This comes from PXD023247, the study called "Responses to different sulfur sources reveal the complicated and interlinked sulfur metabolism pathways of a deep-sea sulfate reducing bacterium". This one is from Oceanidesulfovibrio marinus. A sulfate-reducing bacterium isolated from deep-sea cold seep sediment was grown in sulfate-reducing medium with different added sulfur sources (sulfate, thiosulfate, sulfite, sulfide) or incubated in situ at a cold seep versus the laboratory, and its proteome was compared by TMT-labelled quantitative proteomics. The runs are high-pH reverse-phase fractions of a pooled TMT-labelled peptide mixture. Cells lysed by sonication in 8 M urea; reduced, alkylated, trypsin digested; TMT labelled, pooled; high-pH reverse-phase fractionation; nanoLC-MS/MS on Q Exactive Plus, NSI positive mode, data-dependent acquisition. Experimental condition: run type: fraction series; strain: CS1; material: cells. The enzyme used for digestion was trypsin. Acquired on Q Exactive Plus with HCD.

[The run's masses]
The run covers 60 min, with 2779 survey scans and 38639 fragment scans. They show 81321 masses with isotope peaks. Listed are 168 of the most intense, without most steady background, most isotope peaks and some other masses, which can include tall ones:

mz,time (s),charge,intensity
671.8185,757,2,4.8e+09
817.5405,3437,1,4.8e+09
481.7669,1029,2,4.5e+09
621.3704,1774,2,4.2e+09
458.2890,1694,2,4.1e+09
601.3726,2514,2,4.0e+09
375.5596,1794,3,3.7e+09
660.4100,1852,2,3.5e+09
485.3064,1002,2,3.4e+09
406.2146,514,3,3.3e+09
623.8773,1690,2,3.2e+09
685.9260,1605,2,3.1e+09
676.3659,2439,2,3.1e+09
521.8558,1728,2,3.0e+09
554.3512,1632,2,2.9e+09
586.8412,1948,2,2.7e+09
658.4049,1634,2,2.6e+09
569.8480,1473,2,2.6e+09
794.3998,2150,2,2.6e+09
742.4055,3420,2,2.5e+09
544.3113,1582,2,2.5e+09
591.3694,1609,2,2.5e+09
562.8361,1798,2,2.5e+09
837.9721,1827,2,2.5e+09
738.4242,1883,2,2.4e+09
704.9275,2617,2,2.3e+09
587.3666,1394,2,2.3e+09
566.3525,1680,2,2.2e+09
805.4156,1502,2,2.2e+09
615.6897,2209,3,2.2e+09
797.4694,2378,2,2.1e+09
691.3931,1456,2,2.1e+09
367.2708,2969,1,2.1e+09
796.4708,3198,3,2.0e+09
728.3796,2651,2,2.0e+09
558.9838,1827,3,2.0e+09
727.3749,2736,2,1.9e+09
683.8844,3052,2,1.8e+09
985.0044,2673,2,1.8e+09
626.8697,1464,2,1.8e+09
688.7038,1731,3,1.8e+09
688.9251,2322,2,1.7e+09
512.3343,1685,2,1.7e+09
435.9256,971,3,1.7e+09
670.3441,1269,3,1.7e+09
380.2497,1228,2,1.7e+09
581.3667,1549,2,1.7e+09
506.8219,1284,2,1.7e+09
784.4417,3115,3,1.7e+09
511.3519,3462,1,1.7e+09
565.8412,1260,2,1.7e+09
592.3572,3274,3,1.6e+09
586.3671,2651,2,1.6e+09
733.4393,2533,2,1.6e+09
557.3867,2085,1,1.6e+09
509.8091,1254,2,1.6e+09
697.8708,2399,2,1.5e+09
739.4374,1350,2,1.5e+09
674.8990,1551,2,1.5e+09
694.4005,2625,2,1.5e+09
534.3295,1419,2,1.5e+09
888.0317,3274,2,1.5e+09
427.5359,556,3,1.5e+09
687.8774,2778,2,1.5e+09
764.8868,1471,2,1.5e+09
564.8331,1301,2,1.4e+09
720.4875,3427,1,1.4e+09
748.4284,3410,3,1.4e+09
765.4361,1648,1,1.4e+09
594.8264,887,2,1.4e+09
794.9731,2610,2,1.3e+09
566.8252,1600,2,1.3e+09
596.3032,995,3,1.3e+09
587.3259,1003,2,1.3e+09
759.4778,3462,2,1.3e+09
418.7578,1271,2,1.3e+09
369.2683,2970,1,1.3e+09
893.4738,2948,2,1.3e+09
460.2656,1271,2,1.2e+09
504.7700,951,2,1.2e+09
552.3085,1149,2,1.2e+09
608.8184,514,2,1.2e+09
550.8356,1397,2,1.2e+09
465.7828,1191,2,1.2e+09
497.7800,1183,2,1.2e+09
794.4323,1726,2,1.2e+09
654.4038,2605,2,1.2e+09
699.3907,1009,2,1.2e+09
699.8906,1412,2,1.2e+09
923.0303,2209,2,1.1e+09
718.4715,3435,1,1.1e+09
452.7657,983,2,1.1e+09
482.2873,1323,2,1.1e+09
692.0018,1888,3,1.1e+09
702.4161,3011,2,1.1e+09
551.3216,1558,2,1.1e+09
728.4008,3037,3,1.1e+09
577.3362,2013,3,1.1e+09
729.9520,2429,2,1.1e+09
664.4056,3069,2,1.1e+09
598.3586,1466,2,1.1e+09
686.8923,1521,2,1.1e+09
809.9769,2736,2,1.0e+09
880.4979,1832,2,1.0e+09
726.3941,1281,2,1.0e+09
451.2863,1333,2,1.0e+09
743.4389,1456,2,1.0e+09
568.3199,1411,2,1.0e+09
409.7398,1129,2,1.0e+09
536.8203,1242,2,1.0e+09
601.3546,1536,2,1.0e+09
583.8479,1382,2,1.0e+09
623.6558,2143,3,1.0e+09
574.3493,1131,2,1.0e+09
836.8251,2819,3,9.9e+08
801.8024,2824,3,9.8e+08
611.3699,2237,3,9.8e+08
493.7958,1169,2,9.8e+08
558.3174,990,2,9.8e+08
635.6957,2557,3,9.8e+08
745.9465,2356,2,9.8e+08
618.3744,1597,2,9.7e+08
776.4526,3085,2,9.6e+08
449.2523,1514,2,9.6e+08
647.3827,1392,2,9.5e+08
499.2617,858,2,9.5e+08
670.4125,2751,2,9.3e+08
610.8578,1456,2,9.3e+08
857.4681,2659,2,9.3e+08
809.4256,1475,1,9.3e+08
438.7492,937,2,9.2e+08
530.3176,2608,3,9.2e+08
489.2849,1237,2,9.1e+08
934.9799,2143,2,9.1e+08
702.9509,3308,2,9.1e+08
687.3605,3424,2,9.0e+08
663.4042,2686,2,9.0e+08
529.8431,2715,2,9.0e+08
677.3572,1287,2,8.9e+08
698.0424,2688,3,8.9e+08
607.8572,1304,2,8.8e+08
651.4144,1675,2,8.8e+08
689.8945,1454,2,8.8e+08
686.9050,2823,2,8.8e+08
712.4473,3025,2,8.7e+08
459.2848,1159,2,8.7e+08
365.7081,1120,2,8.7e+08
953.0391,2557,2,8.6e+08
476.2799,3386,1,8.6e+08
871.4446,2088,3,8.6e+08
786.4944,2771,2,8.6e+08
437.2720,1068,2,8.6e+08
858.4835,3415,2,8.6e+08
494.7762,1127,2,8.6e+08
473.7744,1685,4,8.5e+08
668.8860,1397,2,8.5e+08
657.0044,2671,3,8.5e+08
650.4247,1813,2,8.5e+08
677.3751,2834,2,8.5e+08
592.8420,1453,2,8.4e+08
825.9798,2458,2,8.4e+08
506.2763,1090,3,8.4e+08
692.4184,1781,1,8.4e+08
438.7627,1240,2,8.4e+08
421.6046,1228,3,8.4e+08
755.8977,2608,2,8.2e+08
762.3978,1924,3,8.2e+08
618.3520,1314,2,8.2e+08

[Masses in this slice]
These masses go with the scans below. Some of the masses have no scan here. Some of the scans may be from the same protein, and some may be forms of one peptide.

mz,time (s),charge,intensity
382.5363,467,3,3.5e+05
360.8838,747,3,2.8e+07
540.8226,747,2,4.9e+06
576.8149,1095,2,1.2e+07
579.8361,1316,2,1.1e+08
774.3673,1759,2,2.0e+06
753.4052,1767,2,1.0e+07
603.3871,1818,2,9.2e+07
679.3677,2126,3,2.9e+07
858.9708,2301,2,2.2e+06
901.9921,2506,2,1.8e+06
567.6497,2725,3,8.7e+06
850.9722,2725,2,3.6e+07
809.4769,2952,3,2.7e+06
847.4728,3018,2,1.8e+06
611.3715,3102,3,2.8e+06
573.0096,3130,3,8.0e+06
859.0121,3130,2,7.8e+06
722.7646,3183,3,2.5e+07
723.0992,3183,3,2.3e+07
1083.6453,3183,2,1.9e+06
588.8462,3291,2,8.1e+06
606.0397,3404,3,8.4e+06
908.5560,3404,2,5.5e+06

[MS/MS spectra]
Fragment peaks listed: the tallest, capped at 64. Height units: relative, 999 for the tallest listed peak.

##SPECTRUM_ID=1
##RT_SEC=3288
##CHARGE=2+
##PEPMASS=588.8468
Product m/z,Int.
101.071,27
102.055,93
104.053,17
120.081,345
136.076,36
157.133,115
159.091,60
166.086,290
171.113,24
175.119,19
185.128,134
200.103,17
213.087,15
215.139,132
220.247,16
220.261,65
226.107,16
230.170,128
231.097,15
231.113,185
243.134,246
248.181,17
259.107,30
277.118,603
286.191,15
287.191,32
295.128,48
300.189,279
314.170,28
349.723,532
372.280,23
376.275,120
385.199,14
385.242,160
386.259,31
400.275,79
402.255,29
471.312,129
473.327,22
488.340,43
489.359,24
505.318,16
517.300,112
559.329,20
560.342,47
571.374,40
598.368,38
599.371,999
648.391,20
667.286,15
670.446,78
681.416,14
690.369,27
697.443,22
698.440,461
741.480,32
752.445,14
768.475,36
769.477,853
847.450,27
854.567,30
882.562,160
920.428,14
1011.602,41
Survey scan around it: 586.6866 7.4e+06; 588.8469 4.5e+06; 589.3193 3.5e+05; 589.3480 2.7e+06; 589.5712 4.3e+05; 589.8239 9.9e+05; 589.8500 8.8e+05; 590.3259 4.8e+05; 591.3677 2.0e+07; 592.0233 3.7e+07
Sequence: [+229.1629]-GIAQVALEF, probability 99%
Interpreted peaks: {"y1": 166.086, "y2": 295.128, "b1": 287.191, "b2": 400.275, "b3": 471.312, "b4": 599.371, "b5": 698.440, "b6": 769.477, "b7": 882.562, "b8": 1011.602, "y2-H2O": 277.118, "b5-NH3": 681.416, "b6-NH3": 752.445, "a2": 372.280, "a4": 571.374, "a5": 670.446, "a6": 741.480, "a7": 854.567, "int IA-CO": 157.133, "int VA": 171.113, "int IA": 185.128, "int AQ": 200.103, "int LE-CO": 215.139, "int LE": 243.134, "int ALE": 314.170, "imm(Q)": 101.071, "imm(E)": 102.055, "imm(F)": 120.081, "whole tag": 230.170}

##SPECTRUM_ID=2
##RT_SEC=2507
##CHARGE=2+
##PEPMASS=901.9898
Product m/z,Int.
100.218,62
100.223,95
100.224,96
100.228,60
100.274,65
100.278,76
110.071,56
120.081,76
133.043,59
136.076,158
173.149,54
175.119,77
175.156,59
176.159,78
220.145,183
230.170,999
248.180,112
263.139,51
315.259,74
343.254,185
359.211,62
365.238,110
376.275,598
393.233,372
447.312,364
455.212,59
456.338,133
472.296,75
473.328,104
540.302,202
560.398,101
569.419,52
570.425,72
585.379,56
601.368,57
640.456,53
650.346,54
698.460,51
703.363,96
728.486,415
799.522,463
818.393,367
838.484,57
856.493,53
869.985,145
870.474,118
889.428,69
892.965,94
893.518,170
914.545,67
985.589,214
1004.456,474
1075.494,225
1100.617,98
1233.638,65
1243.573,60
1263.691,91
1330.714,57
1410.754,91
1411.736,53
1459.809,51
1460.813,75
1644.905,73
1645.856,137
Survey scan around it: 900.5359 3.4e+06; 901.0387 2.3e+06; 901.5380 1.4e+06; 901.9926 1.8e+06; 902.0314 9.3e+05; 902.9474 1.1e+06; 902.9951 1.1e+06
Sequence: [+229.1629]-YFYDADAPAIAK[+229.1629], probability 99%
Interpreted peaks: {"y1": 376.275, "y2": 447.312, "y3": 560.398, "y5": 728.486, "y6": 799.522, "y7": 914.545, "y8": 985.589, "y9": 1100.617, "y11": 1410.754, "b1": 393.233, "b2": 540.302, "b3": 703.363, "b4": 818.393, "b5": 889.428, "b6": 1004.456, "b7": 1075.494, "b9": 1243.573, "a1": 365.238, "imm(F)": 120.081, "imm(Y)": 136.076, "whole tag": 230.170}

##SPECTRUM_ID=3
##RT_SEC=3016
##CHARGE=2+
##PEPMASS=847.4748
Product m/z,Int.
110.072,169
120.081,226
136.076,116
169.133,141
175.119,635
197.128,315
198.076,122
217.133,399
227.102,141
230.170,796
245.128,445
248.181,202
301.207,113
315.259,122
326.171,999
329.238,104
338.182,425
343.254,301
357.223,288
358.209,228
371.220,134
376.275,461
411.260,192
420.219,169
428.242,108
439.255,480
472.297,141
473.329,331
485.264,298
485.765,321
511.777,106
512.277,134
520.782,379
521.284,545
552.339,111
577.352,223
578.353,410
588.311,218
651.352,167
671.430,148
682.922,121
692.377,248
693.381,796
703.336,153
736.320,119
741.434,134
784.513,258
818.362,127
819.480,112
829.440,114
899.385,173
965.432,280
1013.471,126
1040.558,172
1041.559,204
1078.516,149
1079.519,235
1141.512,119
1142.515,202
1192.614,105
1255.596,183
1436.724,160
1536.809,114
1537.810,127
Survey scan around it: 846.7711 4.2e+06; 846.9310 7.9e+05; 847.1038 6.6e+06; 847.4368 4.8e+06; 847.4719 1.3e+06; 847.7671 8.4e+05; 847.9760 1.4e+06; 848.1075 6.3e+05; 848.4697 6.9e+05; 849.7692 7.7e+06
Sequence: [+229.1629]-LESSLQNILEYR, probability 90%
Interpreted peaks: {"y1": 175.119, "y2": 338.182, "b1": 343.254, "b2": 472.297, "b5-H2O": 741.434, "a1": 315.259, "imm(Y)": 136.076, "whole tag": 230.170}

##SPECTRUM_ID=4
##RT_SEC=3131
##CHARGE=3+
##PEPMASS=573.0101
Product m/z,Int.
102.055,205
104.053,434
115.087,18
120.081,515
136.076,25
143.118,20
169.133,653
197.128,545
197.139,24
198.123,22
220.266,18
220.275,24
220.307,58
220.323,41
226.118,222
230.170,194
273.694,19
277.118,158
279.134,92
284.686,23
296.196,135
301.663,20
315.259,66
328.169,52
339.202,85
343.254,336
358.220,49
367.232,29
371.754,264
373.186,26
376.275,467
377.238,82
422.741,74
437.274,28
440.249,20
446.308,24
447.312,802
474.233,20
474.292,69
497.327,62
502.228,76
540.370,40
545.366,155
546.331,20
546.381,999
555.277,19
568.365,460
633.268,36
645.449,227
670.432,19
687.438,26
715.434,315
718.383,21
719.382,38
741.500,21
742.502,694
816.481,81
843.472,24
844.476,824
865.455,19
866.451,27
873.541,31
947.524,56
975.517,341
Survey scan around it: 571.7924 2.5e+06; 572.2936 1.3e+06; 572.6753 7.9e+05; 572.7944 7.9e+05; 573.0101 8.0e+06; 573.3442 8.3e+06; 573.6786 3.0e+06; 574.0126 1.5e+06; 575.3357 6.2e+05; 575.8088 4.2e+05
Sequence: [+229.1629]-LPGAFEMPVVAK[+229.1629], probability 99%
Interpreted peaks: {"y1": 376.275, "y2": 447.312, "y3": 546.381, "y3++": 273.694, "y4": 645.449, "y5": 742.502, "y5++": 371.754, "y6": 873.541, "y6++": 437.274, "b1": 343.254, "b3": 497.327, "b4": 568.365, "b5": 715.434, "b6": 844.476, "b7": 975.517, "a1": 315.259, "a4": 540.370, "a5": 687.438, "a6": 816.481, "a7": 947.524, "int PV-CO": 169.133, "int PV": 197.128, "int PGA": 226.118, "int FE": 277.118, "int PVV": 296.196, "int MPV": 328.169, "int PVVA": 367.232, "int PGAF": 373.186, "int PGAFE": 502.228, "int PGAFEM": 633.268, "imm(E)": 102.055, "imm(M)": 104.053, "imm(F)": 120.081, "whole tag": 230.170}

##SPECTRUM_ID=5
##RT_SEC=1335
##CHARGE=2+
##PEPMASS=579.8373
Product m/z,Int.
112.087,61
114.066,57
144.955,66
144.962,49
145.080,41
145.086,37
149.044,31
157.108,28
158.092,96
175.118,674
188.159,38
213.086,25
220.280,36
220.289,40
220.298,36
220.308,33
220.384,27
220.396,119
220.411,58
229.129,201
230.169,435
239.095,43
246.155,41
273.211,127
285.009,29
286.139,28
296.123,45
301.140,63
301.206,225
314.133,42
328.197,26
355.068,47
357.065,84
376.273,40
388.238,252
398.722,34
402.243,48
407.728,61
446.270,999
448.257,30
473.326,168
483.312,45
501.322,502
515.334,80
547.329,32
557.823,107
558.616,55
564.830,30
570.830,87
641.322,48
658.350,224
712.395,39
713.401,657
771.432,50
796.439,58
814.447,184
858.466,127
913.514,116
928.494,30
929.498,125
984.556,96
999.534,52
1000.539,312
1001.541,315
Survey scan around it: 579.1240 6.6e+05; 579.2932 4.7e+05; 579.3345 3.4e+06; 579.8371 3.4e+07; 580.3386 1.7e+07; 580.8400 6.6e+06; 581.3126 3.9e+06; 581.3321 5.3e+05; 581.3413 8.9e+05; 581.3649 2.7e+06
Sequence: [+229.1629]-ASIPDTVAR, probability 99%
Interpreted peaks: {"y1": 175.118, "y2": 246.155, "y4": 446.270, "y6": 658.350, "y7": 771.432, "y8": 858.466, "b1": 301.206, "b2": 388.238, "b3": 501.322, "b5": 713.401, "b6": 814.447, "b7": 913.514, "b8": 984.556, "y1-H2O": 157.108, "y1-NH3": 158.092, "y2-NH3": 229.129, "y3-NH3": 328.197, "y6-NH3": 641.322, "b3-H2O": 483.312, "b6-H2O": 796.439, "a1": 273.211, "a3": 473.326, "prec-H2O++": 570.830, "int PD": 213.086, "int PDT-H2O": 296.123, "int PDT": 314.133, "imm(R-NH3)": 112.087, "whole tag": 230.169}

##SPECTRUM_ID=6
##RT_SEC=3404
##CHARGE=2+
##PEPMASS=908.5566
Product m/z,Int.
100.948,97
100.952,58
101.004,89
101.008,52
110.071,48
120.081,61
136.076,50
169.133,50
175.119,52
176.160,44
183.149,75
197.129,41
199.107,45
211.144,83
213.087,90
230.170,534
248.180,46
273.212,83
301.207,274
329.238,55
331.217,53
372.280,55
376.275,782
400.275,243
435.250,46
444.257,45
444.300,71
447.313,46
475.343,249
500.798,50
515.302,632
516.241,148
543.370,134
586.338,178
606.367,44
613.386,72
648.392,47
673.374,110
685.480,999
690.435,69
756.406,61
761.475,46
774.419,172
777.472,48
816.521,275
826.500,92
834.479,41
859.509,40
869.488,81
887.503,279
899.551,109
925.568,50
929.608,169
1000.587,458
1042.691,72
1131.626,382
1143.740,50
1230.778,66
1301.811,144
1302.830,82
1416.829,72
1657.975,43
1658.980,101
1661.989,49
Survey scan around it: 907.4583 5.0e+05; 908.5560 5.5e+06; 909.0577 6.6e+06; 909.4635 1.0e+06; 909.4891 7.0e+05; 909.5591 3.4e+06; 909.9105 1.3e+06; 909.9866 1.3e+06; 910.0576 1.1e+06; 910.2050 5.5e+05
Sequence: [+229.1629]-AVDASTLLMPLVK[+229.1629], probability 99%
Interpreted peaks: {"y1": 376.275, "y2": 475.343, "y4": 685.480, "y5": 816.521, "y6": 929.608, "y7": 1042.691, "y8": 1143.740, "y9": 1230.778, "y10": 1301.811, "y11": 1416.829, "b1": 301.207, "b2": 400.275, "b3": 515.302, "b4": 586.338, "b5": 673.374, "b6": 774.419, "b7": 887.503, "b8": 1000.587, "b9": 1131.626, "b6-H2O": 756.406, "b7-H2O": 869.488, "a1": 273.212, "a2": 372.280, "a7": 859.509, "prec-H2O++": 899.551, "int PL-CO": 183.149, "int PL": 211.144, "whole tag": 230.170}

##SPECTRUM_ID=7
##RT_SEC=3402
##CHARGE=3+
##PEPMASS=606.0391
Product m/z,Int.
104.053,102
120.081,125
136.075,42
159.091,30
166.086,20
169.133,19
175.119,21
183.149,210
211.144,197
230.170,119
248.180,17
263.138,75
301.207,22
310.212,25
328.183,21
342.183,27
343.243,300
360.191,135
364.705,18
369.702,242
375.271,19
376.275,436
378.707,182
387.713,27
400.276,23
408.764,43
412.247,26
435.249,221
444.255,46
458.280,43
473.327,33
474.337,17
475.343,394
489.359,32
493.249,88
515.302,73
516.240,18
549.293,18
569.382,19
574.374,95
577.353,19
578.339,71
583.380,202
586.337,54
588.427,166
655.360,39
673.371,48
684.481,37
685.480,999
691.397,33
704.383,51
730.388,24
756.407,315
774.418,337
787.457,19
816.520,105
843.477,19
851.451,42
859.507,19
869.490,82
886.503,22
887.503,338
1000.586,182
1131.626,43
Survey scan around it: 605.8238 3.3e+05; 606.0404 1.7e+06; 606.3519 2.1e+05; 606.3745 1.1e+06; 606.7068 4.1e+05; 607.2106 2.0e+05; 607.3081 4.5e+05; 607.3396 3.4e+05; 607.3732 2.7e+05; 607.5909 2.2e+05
The same neutral mass as scan 6, in a different charge state and at about the same time. Recurring here: that scan's b6, b7, b8, b9, y1, y2, y4 and y5.
Sequence: [+229.1629]-AVDASTLLMPLVK[+229.1629], probability 99%
Interpreted peaks: {"y1": 376.275, "y2": 475.343, "y3": 588.427, "y4": 685.480, "y4++": 343.243, "y5": 816.520, "y5++": 408.764, "b1": 301.207, "b2": 400.276, "b3": 515.302, "b4": 586.337, "b5": 673.371, "b6": 774.418, "b7": 887.503, "b8": 1000.586, "b9": 1131.626, "b5-H2O": 655.360, "b6-H2O": 756.407, "b7-H2O": 869.490, "a7": 859.507, "int PL-CO": 183.149, "int PL": 211.144, "int PLV": 310.212, "int LMP": 342.183, "imm(M)": 104.053, "whole tag": 230.170}

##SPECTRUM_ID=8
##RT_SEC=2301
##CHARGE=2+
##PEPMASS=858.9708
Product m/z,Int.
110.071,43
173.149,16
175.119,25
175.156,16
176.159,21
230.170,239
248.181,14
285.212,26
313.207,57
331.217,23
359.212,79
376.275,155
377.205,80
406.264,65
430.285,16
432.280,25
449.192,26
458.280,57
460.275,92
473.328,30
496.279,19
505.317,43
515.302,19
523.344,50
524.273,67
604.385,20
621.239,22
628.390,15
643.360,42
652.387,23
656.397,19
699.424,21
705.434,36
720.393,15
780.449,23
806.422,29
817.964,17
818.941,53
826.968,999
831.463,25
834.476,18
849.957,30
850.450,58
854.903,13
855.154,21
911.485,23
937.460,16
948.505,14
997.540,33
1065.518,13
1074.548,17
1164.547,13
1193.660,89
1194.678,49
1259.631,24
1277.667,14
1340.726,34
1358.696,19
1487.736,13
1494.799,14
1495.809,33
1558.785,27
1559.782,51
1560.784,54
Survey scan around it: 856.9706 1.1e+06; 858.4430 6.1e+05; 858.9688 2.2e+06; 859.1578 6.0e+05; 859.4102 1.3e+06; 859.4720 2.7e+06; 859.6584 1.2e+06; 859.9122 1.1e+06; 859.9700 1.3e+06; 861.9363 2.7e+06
Sequence: [+229.1629]-M[+15.9949]FPVYETVEK[+229.1629], probability 99%
Interpreted peaks: {"y1": 376.275, "y2": 505.317, "y3": 604.385, "y4": 705.434, "y5": 834.476, "y6": 997.540, "y8": 1193.660, "y9": 1340.726, "b1": 377.205, "b2": 524.273, "b4": 720.393, "b2-CH4SO": 460.275, "b4-CH4SO": 656.397, "b6-CH4SO": 948.505, "b9-CH4SO": 1277.667, "a2": 496.279, "prec-CH4SO++": 826.968, "prec-H2O++": 849.957, "prec-NH3++": 850.450, "whole tag": 230.170}

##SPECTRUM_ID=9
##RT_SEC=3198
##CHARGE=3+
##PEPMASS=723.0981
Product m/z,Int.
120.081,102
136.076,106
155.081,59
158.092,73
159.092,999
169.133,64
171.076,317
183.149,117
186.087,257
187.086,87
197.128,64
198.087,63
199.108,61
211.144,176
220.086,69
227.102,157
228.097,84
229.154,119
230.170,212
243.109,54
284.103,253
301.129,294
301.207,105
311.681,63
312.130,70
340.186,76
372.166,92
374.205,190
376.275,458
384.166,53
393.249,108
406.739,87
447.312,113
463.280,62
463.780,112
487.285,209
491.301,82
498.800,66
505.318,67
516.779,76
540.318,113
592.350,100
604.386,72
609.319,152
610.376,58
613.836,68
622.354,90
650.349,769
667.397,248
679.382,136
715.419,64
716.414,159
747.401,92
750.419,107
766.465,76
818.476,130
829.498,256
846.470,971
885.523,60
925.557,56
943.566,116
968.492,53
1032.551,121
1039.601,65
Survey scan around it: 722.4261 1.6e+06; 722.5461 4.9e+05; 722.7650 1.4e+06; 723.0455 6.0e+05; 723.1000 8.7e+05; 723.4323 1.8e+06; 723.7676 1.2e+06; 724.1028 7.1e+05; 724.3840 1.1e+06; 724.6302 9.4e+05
Sequence: [+229.1629]-LVVADTGPGIAPEILDK[+229.1629] as its M+1 isotope, probability 70%
Interpreted peaks: {"y1": 376.275, "y2": 491.301, "y3": 604.386, "y6": 943.566, "b7": 885.523, "b9": 1039.601, "y6-H2O": 925.557, "y6-H2O++": 463.280, "y7-H2O++": 498.800, "whole tag": 230.170, "y6-H2O++ M+1": 463.780}

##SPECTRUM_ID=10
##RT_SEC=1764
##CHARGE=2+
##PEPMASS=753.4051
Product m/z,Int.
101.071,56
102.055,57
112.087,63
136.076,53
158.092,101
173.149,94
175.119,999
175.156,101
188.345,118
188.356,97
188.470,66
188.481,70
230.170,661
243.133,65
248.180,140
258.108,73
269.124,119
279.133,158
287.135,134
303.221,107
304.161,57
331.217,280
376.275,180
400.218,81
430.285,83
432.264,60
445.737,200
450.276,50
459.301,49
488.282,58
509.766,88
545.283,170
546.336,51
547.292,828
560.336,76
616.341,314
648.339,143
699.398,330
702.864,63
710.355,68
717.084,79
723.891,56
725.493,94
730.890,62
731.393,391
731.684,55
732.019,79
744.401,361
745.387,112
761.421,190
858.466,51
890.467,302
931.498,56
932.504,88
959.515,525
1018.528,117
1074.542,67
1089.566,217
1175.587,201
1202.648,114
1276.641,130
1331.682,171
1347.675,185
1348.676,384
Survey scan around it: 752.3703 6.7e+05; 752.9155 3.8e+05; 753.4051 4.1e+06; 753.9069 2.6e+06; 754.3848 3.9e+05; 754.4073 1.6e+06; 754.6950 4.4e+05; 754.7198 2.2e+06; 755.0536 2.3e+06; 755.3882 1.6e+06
Sequence: [+229.1629]-TTDTLEQAIER, probability 99%
Interpreted peaks: {"y1": 175.119, "y2": 304.161, "y4": 488.282, "y5": 616.341, "y6": 745.387, "y7": 858.466, "y8": 959.515, "y9": 1074.542, "y10": 1175.587, "b1": 331.217, "b2": 432.264, "b3": 547.292, "b4": 648.339, "b5": 761.421, "b6": 890.467, "b7": 1018.528, "b8": 1089.566, "b9": 1202.648, "b10": 1331.682, "y1-NH3": 158.092, "y2-NH3": 287.135, "y3-NH3": 400.218, "a1": 303.221, "prec-H2O++": 744.401, "int LE": 243.133, "int EQ": 258.108, "imm(Q)": 101.071, "imm(E)": 102.055, "imm(R-NH3)": 112.087, "whole tag": 230.170}

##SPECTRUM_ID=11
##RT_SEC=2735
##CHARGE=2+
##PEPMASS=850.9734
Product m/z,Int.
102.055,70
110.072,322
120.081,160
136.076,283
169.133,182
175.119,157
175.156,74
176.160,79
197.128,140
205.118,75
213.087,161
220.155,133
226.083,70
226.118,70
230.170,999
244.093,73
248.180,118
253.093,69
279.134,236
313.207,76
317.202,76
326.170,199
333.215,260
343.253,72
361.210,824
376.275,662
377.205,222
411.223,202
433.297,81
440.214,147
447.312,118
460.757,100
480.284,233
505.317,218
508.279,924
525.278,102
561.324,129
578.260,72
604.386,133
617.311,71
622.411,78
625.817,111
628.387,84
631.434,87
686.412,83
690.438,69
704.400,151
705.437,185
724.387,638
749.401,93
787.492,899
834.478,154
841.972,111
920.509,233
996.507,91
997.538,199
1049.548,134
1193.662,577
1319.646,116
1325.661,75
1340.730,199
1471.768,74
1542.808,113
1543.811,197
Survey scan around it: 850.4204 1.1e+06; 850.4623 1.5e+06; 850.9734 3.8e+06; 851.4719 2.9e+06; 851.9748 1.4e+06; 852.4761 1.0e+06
Against scan 8, the neutral mass is about 15.99 Da lighter. Shared peaks include that scan's y1, y2, y3, y4, y5, y6, y8 and y9. Shifted by that mass: scan 8's b1 to 361.210, b2 to 508.279, b4 to 704.400.
Sequence: [+229.1629]-MFPVYETVEK[+229.1629], probability 99%
Interpreted peaks: {"y1": 376.275, "y2": 505.317, "y3": 604.386, "y4": 705.437, "y5": 834.478, "y6": 997.538, "y8": 1193.662, "y9": 1340.730, "b1": 361.210, "b2": 508.279, "b4": 704.400, "b6": 996.507, "b9": 1325.661, "a1": 333.215, "a2": 480.284, "prec-H2O++": 841.972, "int PV-CO": 169.133, "int PV": 197.128, "imm(E)": 102.055, "imm(F)": 120.081, "imm(Y)": 136.076, "whole tag": 230.170}

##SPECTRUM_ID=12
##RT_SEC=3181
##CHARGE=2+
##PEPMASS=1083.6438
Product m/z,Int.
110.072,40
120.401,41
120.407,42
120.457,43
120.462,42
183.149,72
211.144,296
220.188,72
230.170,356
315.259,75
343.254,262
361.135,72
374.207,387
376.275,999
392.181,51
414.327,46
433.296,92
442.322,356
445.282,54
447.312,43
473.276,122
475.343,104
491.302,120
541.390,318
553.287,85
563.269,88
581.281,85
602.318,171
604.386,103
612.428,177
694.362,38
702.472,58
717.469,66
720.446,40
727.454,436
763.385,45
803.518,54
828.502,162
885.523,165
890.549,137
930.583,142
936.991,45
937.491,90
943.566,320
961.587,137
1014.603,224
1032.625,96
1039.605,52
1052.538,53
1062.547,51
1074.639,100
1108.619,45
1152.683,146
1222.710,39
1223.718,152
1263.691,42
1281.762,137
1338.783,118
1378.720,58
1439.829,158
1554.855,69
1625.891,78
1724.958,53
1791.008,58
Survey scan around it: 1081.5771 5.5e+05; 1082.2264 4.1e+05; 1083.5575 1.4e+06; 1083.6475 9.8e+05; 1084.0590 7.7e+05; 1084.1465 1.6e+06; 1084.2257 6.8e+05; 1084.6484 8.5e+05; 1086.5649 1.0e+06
Sequence: [+229.1629]-LVVADTGPGIAPEILDK[+229.1629], probability 99%
Interpreted peaks: {"y1": 376.275, "y2": 491.302, "y3": 604.386, "y4": 717.469, "y6": 943.566, "y7": 1014.603, "y10": 1281.762, "y11": 1338.783, "y12": 1439.829, "y13": 1554.855, "y14": 1625.891, "y15": 1724.958, "b1": 343.254, "b2": 442.322, "b3": 541.390, "b4": 612.428, "b5": 727.454, "b6": 828.502, "b7": 885.523, "b9": 1039.605, "b10": 1152.683, "b11": 1223.718, "b16": 1791.008, "a1": 315.259, "a2": 414.327, "prec-H2O++": 1074.639, "whole tag": 230.170}

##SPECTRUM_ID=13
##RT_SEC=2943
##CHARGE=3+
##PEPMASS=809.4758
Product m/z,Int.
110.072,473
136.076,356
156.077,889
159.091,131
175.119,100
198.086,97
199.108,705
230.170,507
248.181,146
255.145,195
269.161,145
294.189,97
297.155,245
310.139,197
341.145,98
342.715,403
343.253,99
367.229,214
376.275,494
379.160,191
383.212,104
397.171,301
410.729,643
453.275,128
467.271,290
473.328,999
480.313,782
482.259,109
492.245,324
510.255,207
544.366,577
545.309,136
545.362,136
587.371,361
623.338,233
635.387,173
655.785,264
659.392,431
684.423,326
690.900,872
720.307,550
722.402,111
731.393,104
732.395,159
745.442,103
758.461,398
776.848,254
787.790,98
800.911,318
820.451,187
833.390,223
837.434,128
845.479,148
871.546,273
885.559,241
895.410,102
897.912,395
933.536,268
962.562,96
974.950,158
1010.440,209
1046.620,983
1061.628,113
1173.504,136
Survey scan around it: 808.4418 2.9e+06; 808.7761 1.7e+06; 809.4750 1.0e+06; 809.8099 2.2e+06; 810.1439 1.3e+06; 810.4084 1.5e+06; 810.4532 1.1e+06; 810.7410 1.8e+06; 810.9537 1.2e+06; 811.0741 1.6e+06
Sequence: [+229.1629]-HIPQDLLPPDSIIVDAPK[+229.1629], probability 99%
Interpreted peaks: {"y1": 376.275, "y2": 473.328, "y3": 544.366, "y4": 659.392, "y5": 758.461, "y6": 871.546, "y11++": 690.900, "b1": 367.229, "b2": 480.313, "b5": 820.451, "b5++": 410.729, "b6": 933.536, "b6++": 467.271, "b7": 1046.620, "int PPD": 310.139, "int PQD": 341.145, "int PPDS": 397.171, "int PPDSI": 510.255, "int PPDSII": 623.338, "imm(H)": 110.072, "whole tag": 230.170}

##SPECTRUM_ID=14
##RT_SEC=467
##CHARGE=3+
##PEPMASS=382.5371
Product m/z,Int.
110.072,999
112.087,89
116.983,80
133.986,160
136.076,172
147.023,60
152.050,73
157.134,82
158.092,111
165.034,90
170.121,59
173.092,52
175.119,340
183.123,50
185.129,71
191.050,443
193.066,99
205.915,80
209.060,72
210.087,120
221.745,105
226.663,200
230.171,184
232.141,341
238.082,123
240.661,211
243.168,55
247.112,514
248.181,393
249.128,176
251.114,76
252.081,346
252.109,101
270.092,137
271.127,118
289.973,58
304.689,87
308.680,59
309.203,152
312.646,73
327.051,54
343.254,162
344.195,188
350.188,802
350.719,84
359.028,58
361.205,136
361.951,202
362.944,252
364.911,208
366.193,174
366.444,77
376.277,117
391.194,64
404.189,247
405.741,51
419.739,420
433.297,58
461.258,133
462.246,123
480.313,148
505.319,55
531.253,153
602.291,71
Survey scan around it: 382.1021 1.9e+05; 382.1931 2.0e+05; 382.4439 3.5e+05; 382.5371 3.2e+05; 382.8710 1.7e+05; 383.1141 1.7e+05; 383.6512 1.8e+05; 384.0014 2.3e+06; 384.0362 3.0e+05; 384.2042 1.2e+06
Sequence: [+229.1629]-IHAGM[+15.9949]SER, probability 95%
Interpreted peaks: {"y1": 175.119, "y3": 391.194, "b1": 343.254, "b2": 480.313, "b2++": 240.661, "b4++": 304.689, "y1-NH3": 158.092, "y5-CH4SO": 531.253, "y6-CH4SO": 602.291, "prec-CH4SO+++": 361.205, "imm(H)": 110.072, "imm(R-NH3)": 112.087, "whole tag": 230.171}

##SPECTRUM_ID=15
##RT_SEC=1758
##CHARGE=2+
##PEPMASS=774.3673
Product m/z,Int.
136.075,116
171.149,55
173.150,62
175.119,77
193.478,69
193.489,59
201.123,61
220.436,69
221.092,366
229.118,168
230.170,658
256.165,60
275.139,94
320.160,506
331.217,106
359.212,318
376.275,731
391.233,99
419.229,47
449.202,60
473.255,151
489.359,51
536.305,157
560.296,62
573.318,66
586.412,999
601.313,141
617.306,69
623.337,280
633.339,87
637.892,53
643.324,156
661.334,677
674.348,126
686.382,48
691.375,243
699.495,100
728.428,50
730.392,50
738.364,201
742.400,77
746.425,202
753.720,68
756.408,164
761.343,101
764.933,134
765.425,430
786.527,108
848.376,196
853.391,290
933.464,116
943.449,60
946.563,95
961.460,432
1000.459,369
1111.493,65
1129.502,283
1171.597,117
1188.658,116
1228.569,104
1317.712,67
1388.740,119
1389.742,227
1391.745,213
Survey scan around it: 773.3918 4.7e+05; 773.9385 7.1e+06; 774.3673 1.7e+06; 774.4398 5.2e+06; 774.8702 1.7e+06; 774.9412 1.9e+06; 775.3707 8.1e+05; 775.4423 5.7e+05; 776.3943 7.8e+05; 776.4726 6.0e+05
Sequence: YGVVEFDDSC[+57.0215]K[+229.1629], probability 99%
Interpreted peaks: {"y1": 376.275, "y2": 536.305, "y3": 623.337, "y4": 738.364, "y5": 853.391, "y6": 1000.459, "y7": 1129.502, "y8": 1228.569, "b2": 221.092, "b3": 320.160, "b4": 419.229, "y7-H2O": 1111.493, "a4": 391.233, "int GVV": 256.165, "imm(Y)": 136.075, "whole tag": 230.170}

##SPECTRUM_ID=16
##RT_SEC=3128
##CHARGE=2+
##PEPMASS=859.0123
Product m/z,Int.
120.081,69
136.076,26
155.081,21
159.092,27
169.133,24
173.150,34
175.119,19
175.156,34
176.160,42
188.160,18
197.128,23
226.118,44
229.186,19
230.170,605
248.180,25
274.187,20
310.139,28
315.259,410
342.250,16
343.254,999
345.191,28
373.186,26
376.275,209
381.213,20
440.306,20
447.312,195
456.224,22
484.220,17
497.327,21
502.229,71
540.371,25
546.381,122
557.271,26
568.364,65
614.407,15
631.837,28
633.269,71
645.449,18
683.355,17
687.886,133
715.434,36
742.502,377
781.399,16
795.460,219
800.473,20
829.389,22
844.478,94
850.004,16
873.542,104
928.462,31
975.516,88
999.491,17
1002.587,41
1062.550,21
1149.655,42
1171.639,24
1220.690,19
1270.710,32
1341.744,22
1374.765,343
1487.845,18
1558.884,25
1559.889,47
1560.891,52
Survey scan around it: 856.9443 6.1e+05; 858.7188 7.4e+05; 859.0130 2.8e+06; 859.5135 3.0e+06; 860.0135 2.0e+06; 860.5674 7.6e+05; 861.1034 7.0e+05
The same neutral mass as scan 4, in a different charge state and at about the same time. The peaks in common include scan 4's b6, b7, y1, y2, y3, y4, y5 and y6.
Sequence: [+229.1629]-LPGAFEMPVVAK[+229.1629], probability 99%
Interpreted peaks: {"y1": 376.275, "y2": 447.312, "y3": 546.381, "y4": 645.449, "y5": 742.502, "y6": 873.542, "y7": 1002.587, "y8": 1149.655, "y9": 1220.690, "y11": 1374.765, "y11++": 687.886, "b1": 343.254, "b2": 440.306, "b3": 497.327, "b4": 568.364, "b5": 715.434, "b6": 844.478, "b7": 975.516, "b9": 1171.639, "b10": 1270.710, "b11": 1341.744, "a1": 315.259, "a4": 540.371, "prec-H2O++": 850.004, "int PG": 155.081, "int PV-CO": 169.133, "int PV": 197.128, "int PGA": 226.118, "int PGAF": 373.186, "int PGAFE": 502.229, "int PGAFEM": 633.269, "imm(F)": 120.081, "whole tag": 230.170}

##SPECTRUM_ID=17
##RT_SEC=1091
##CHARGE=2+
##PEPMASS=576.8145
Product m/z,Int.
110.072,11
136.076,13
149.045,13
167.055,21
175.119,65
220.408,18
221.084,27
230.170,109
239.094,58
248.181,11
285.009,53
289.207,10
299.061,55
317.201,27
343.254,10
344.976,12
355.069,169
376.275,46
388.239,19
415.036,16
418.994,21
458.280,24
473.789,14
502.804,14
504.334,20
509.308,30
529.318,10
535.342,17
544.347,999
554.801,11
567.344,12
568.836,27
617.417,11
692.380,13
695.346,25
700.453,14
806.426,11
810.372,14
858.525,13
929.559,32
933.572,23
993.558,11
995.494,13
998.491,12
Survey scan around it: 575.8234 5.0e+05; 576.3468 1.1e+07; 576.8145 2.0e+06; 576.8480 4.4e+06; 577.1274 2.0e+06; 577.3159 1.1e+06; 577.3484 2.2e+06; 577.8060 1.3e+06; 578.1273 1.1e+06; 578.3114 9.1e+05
Sequence: [+229.1629]-IDAYNTAR, probability 85%
Interpreted peaks: {"y1": 175.119, "y6": 695.346, "y7": 810.372, "b1": 343.254, "b2": 458.280, "b3": 529.318, "b4": 692.380, "b5": 806.426, "imm(Y)": 136.076, "whole tag": 230.170}

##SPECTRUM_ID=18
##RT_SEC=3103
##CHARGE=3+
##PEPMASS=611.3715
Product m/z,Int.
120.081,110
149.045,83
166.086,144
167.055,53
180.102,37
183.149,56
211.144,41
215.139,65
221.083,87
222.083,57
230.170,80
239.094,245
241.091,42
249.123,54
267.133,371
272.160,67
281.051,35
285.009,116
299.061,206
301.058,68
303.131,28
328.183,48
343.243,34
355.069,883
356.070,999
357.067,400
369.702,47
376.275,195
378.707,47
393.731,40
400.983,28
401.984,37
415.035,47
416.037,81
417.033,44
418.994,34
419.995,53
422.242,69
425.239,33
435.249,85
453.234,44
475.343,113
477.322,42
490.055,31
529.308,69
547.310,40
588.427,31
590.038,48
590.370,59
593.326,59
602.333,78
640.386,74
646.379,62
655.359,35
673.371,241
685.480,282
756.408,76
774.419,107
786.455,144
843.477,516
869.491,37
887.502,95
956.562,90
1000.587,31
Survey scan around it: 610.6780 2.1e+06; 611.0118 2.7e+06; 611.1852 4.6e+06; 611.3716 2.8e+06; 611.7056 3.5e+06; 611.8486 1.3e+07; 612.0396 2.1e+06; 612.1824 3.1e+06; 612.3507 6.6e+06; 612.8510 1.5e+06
Relative to scan 6, this peptide measures about 15.99 Da heavier. Shared peaks include scan 6's b5, b6, b7, b8, y1, y2 and y4.
Sequence: [+229.1629]-AVDASTLLM[+15.9949]PLVK[+229.1629], probability 98%
Interpreted peaks: {"y1": 376.275, "y2": 475.343, "y3": 588.427, "y4": 685.480, "y4++": 343.243, "b5": 673.371, "b6": 774.419, "b7": 887.502, "b8": 1000.587, "b5-H2O": 655.359, "b6-H2O": 756.408, "b7-H2O": 869.491, "prec-CH4SO+++": 590.038, "whole tag": 230.170, "prec-CH4SO+++ M+1": 590.370}

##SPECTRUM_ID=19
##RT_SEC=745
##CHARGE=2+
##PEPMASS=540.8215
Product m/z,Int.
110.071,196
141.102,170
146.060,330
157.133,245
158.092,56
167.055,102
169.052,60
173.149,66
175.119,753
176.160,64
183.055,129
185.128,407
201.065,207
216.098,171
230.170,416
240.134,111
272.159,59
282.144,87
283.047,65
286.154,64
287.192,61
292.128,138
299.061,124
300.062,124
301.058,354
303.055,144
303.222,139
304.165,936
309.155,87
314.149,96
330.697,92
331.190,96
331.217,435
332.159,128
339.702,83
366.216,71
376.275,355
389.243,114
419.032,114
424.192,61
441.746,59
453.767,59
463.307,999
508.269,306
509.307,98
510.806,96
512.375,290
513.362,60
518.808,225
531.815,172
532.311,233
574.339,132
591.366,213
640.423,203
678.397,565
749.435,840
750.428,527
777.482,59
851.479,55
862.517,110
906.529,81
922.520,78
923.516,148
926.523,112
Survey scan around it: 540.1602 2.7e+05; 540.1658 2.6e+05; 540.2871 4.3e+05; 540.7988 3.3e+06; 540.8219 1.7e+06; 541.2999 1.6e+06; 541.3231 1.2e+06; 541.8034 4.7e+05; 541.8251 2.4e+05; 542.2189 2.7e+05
Sequence: [+229.1629]-TPLVHER, probability 85%
Interpreted peaks: {"y1": 175.119, "y2": 304.165, "y6": 750.428, "b1": 331.217, "b4": 640.423, "b5": 777.482, "b5++": 389.243, "b6": 906.529, "b6++": 453.767, "y1-NH3": 158.092, "y2-H2O": 286.154, "y3-NH3": 424.192, "a1": 303.222, "a3": 513.362, "prec-H2O++": 531.815, "prec-NH3++": 532.311, "imm(H)": 110.071, "whole tag": 230.170}

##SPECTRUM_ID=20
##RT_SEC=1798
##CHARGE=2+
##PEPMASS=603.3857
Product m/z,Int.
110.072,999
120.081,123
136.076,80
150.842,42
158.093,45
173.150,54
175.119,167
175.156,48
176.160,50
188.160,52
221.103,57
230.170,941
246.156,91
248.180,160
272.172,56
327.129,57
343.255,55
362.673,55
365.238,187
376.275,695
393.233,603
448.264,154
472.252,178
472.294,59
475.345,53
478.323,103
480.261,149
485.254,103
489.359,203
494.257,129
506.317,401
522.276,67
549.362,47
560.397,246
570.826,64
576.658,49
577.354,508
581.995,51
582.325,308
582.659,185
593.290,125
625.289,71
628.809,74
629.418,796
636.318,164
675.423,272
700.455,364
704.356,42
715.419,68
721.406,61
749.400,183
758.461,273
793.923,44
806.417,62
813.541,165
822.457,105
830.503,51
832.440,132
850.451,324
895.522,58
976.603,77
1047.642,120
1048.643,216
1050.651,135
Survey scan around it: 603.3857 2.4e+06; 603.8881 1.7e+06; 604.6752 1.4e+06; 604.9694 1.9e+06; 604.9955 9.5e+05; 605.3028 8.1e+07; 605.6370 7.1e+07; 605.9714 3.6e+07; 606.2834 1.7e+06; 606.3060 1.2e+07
Sequence: [+229.1629]-YIAPGVK[+229.1629], probability 99%
Interpreted peaks: {"y1": 376.275, "y2": 475.345, "y4": 629.418, "y5": 700.455, "y6": 813.541, "b1": 393.233, "b2": 506.317, "b3": 577.354, "b6": 830.503, "a1": 365.238, "a2": 478.323, "a3": 549.362, "imm(Y)": 136.076, "whole tag": 230.170}
Another precursor seems to contribute: [+229.1629]-YENLTHM[+15.9949]DALK[+229.1629], charge 3, m/z 603.66; its peaks: y2 489.359, b2 522.276, y3 560.397, b3 636.318, y4 675.423, b4 749.400, y5 822.457, b5 850.451

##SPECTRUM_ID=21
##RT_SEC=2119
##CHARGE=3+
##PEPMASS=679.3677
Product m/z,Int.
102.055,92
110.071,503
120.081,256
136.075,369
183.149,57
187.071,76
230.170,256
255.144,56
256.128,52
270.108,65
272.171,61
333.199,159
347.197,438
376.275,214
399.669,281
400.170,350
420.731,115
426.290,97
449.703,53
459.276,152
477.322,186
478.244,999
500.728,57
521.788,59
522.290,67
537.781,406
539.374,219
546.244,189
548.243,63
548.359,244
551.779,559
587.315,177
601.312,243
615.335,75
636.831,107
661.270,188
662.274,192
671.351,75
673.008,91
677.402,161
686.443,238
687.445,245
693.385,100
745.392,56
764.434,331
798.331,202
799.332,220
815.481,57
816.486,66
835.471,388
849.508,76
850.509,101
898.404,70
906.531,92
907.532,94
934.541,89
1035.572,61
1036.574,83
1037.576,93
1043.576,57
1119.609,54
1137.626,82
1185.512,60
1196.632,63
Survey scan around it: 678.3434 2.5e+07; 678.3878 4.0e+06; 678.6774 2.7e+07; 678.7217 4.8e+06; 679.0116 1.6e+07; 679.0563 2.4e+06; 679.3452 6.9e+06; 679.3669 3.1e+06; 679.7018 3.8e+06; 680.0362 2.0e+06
Sequence: [+229.1629]-GATPHFDFVASEATK[+229.1629], probability 99%
Interpreted peaks: {"y1": 376.275, "y2": 477.322, "y3": 548.359, "y4": 677.402, "y5": 764.434, "y6": 835.471, "y7": 934.541, "y9": 1196.632, "b3": 459.276, "b5": 693.385, "b5++": 347.197, "b6++": 420.731, "b7++": 478.244, "b8++": 551.779, "b9++": 601.312, "b10++": 636.831, "imm(E)": 102.055, "imm(H)": 110.071, "imm(F)": 120.081, "whole tag": 230.170}

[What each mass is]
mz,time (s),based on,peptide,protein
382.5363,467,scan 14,[+229.1629]-IHAGM[+15.9949]SER,Aminopeptidase P family protein (A0ABX6NB64)
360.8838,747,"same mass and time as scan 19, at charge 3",[+229.1629]-TPLVHER,histidine kinase (A0ABX6NIA2)
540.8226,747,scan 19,[+229.1629]-TPLVHER,histidine kinase (A0ABX6NIA2)
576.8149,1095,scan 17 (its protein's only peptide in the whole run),[+229.1629]-IDAYNTAR,Aminopeptidase P family protein (A0ABX6NJI9) (rests on one peptide)
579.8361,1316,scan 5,[+229.1629]-ASIPDTVAR,Aminopeptidase P family protein (A0ABX6NB64)
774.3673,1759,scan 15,YGVVEFDDSC[+57.0215]K[+229.1629],rfbA
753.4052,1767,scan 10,[+229.1629]-TTDTLEQAIER,ribH
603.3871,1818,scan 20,[+229.1629]-YIAPGVK[+229.1629],Anti-sigma factor antagonist (A0A6P1ZM65)
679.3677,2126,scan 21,[+229.1629]-GATPHFDFVASEATK[+229.1629],ribH
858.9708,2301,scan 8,[+229.1629]-M[+15.9949]FPVYETVEK[+229.1629],Anti-sigma factor antagonist (A0A6P1ZM65)
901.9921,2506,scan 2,[+229.1629]-YFYDADAPAIAK[+229.1629],rfbA
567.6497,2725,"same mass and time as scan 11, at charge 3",[+229.1629]-MFPVYETVEK[+229.1629],Anti-sigma factor antagonist (A0A6P1ZM65)
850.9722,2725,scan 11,[+229.1629]-MFPVYETVEK[+229.1629],Anti-sigma factor antagonist (A0A6P1ZM65)
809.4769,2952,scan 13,[+229.1629]-HIPQDLLPPDSIIVDAPK[+229.1629],histidine kinase (A0ABX6NIA2)
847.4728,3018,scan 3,[+229.1629]-LESSLQNILEYR,Aminopeptidase P family protein (A0ABX6NB64)
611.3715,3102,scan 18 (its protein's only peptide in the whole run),[+229.1629]-AVDASTLLM[+15.9949]PLVK[+229.1629],Glycoside hydrolase family 15 protein (A0A6P1ZJR6) (rests on one peptide)
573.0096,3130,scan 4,[+229.1629]-LPGAFEMPVVAK[+229.1629],ribH
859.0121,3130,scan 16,[+229.1629]-LPGAFEMPVVAK[+229.1629],ribH
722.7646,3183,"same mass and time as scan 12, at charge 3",[+229.1629]-LVVADTGPGIAPEILDK[+229.1629],histidine kinase (A0ABX6NIA2)
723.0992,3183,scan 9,[+229.1629]-LVVADTGPGIAPEILDK[+229.1629] as its M+1 isotope (uncertain),"histidine kinase (A0ABX6NIA2), if the peptide is right"
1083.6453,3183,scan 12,[+229.1629]-LVVADTGPGIAPEILDK[+229.1629],histidine kinase (A0ABX6NIA2)
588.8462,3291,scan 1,[+229.1629]-GIAQVALEF,ribH
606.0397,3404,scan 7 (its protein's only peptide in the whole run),[+229.1629]-AVDASTLLMPLVK[+229.1629],Glycoside hydrolase family 15 protein (A0A6P1ZJR6) (rests on one peptide)
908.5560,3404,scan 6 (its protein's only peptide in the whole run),[+229.1629]-AVDASTLLMPLVK[+229.1629],Glycoside hydrolase family 15 protein (A0A6P1ZJR6) (rests on one peptide)

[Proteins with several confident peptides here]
- Scans 1, 4, 10, 16 and 21: 4 peptides of 6,7-dimethyl-8-ribityllumazine synthase (ribH, A0ABX6NGA3). These scans cover residues 56-67, 87-110 and 120-130 of its 156 residues.
- Scans 2 and 15: 2 peptides of Glucose-1-phosphate thymidylyltransferase (rfbA, A0A6P1ZM82). These scans cover residues 143-153 and 174-185 of its 295 residues.
- Scans 3, 5 and 14: 3 peptides of Aminopeptidase P family protein (E8L03_02305, A0ABX6NB64). These scans cover residues 76-87, 172-179 and 276-284 of its 406 residues.
- Scans 8, 11 and 20: 2 peptides of Anti-sigma factor antagonist (DQK91_01425, A0A6P1ZM65). These scans cover residues 79-85 and 140-149 of its 157 residues.
- Scans 12, 13 and 19: 3 peptides of histidine kinase (E8L03_10945, A0ABX6NIA2). These scans cover residues 83-89, 323-340 and 679-695 of its 885 residues. Scan 9 may belong here too.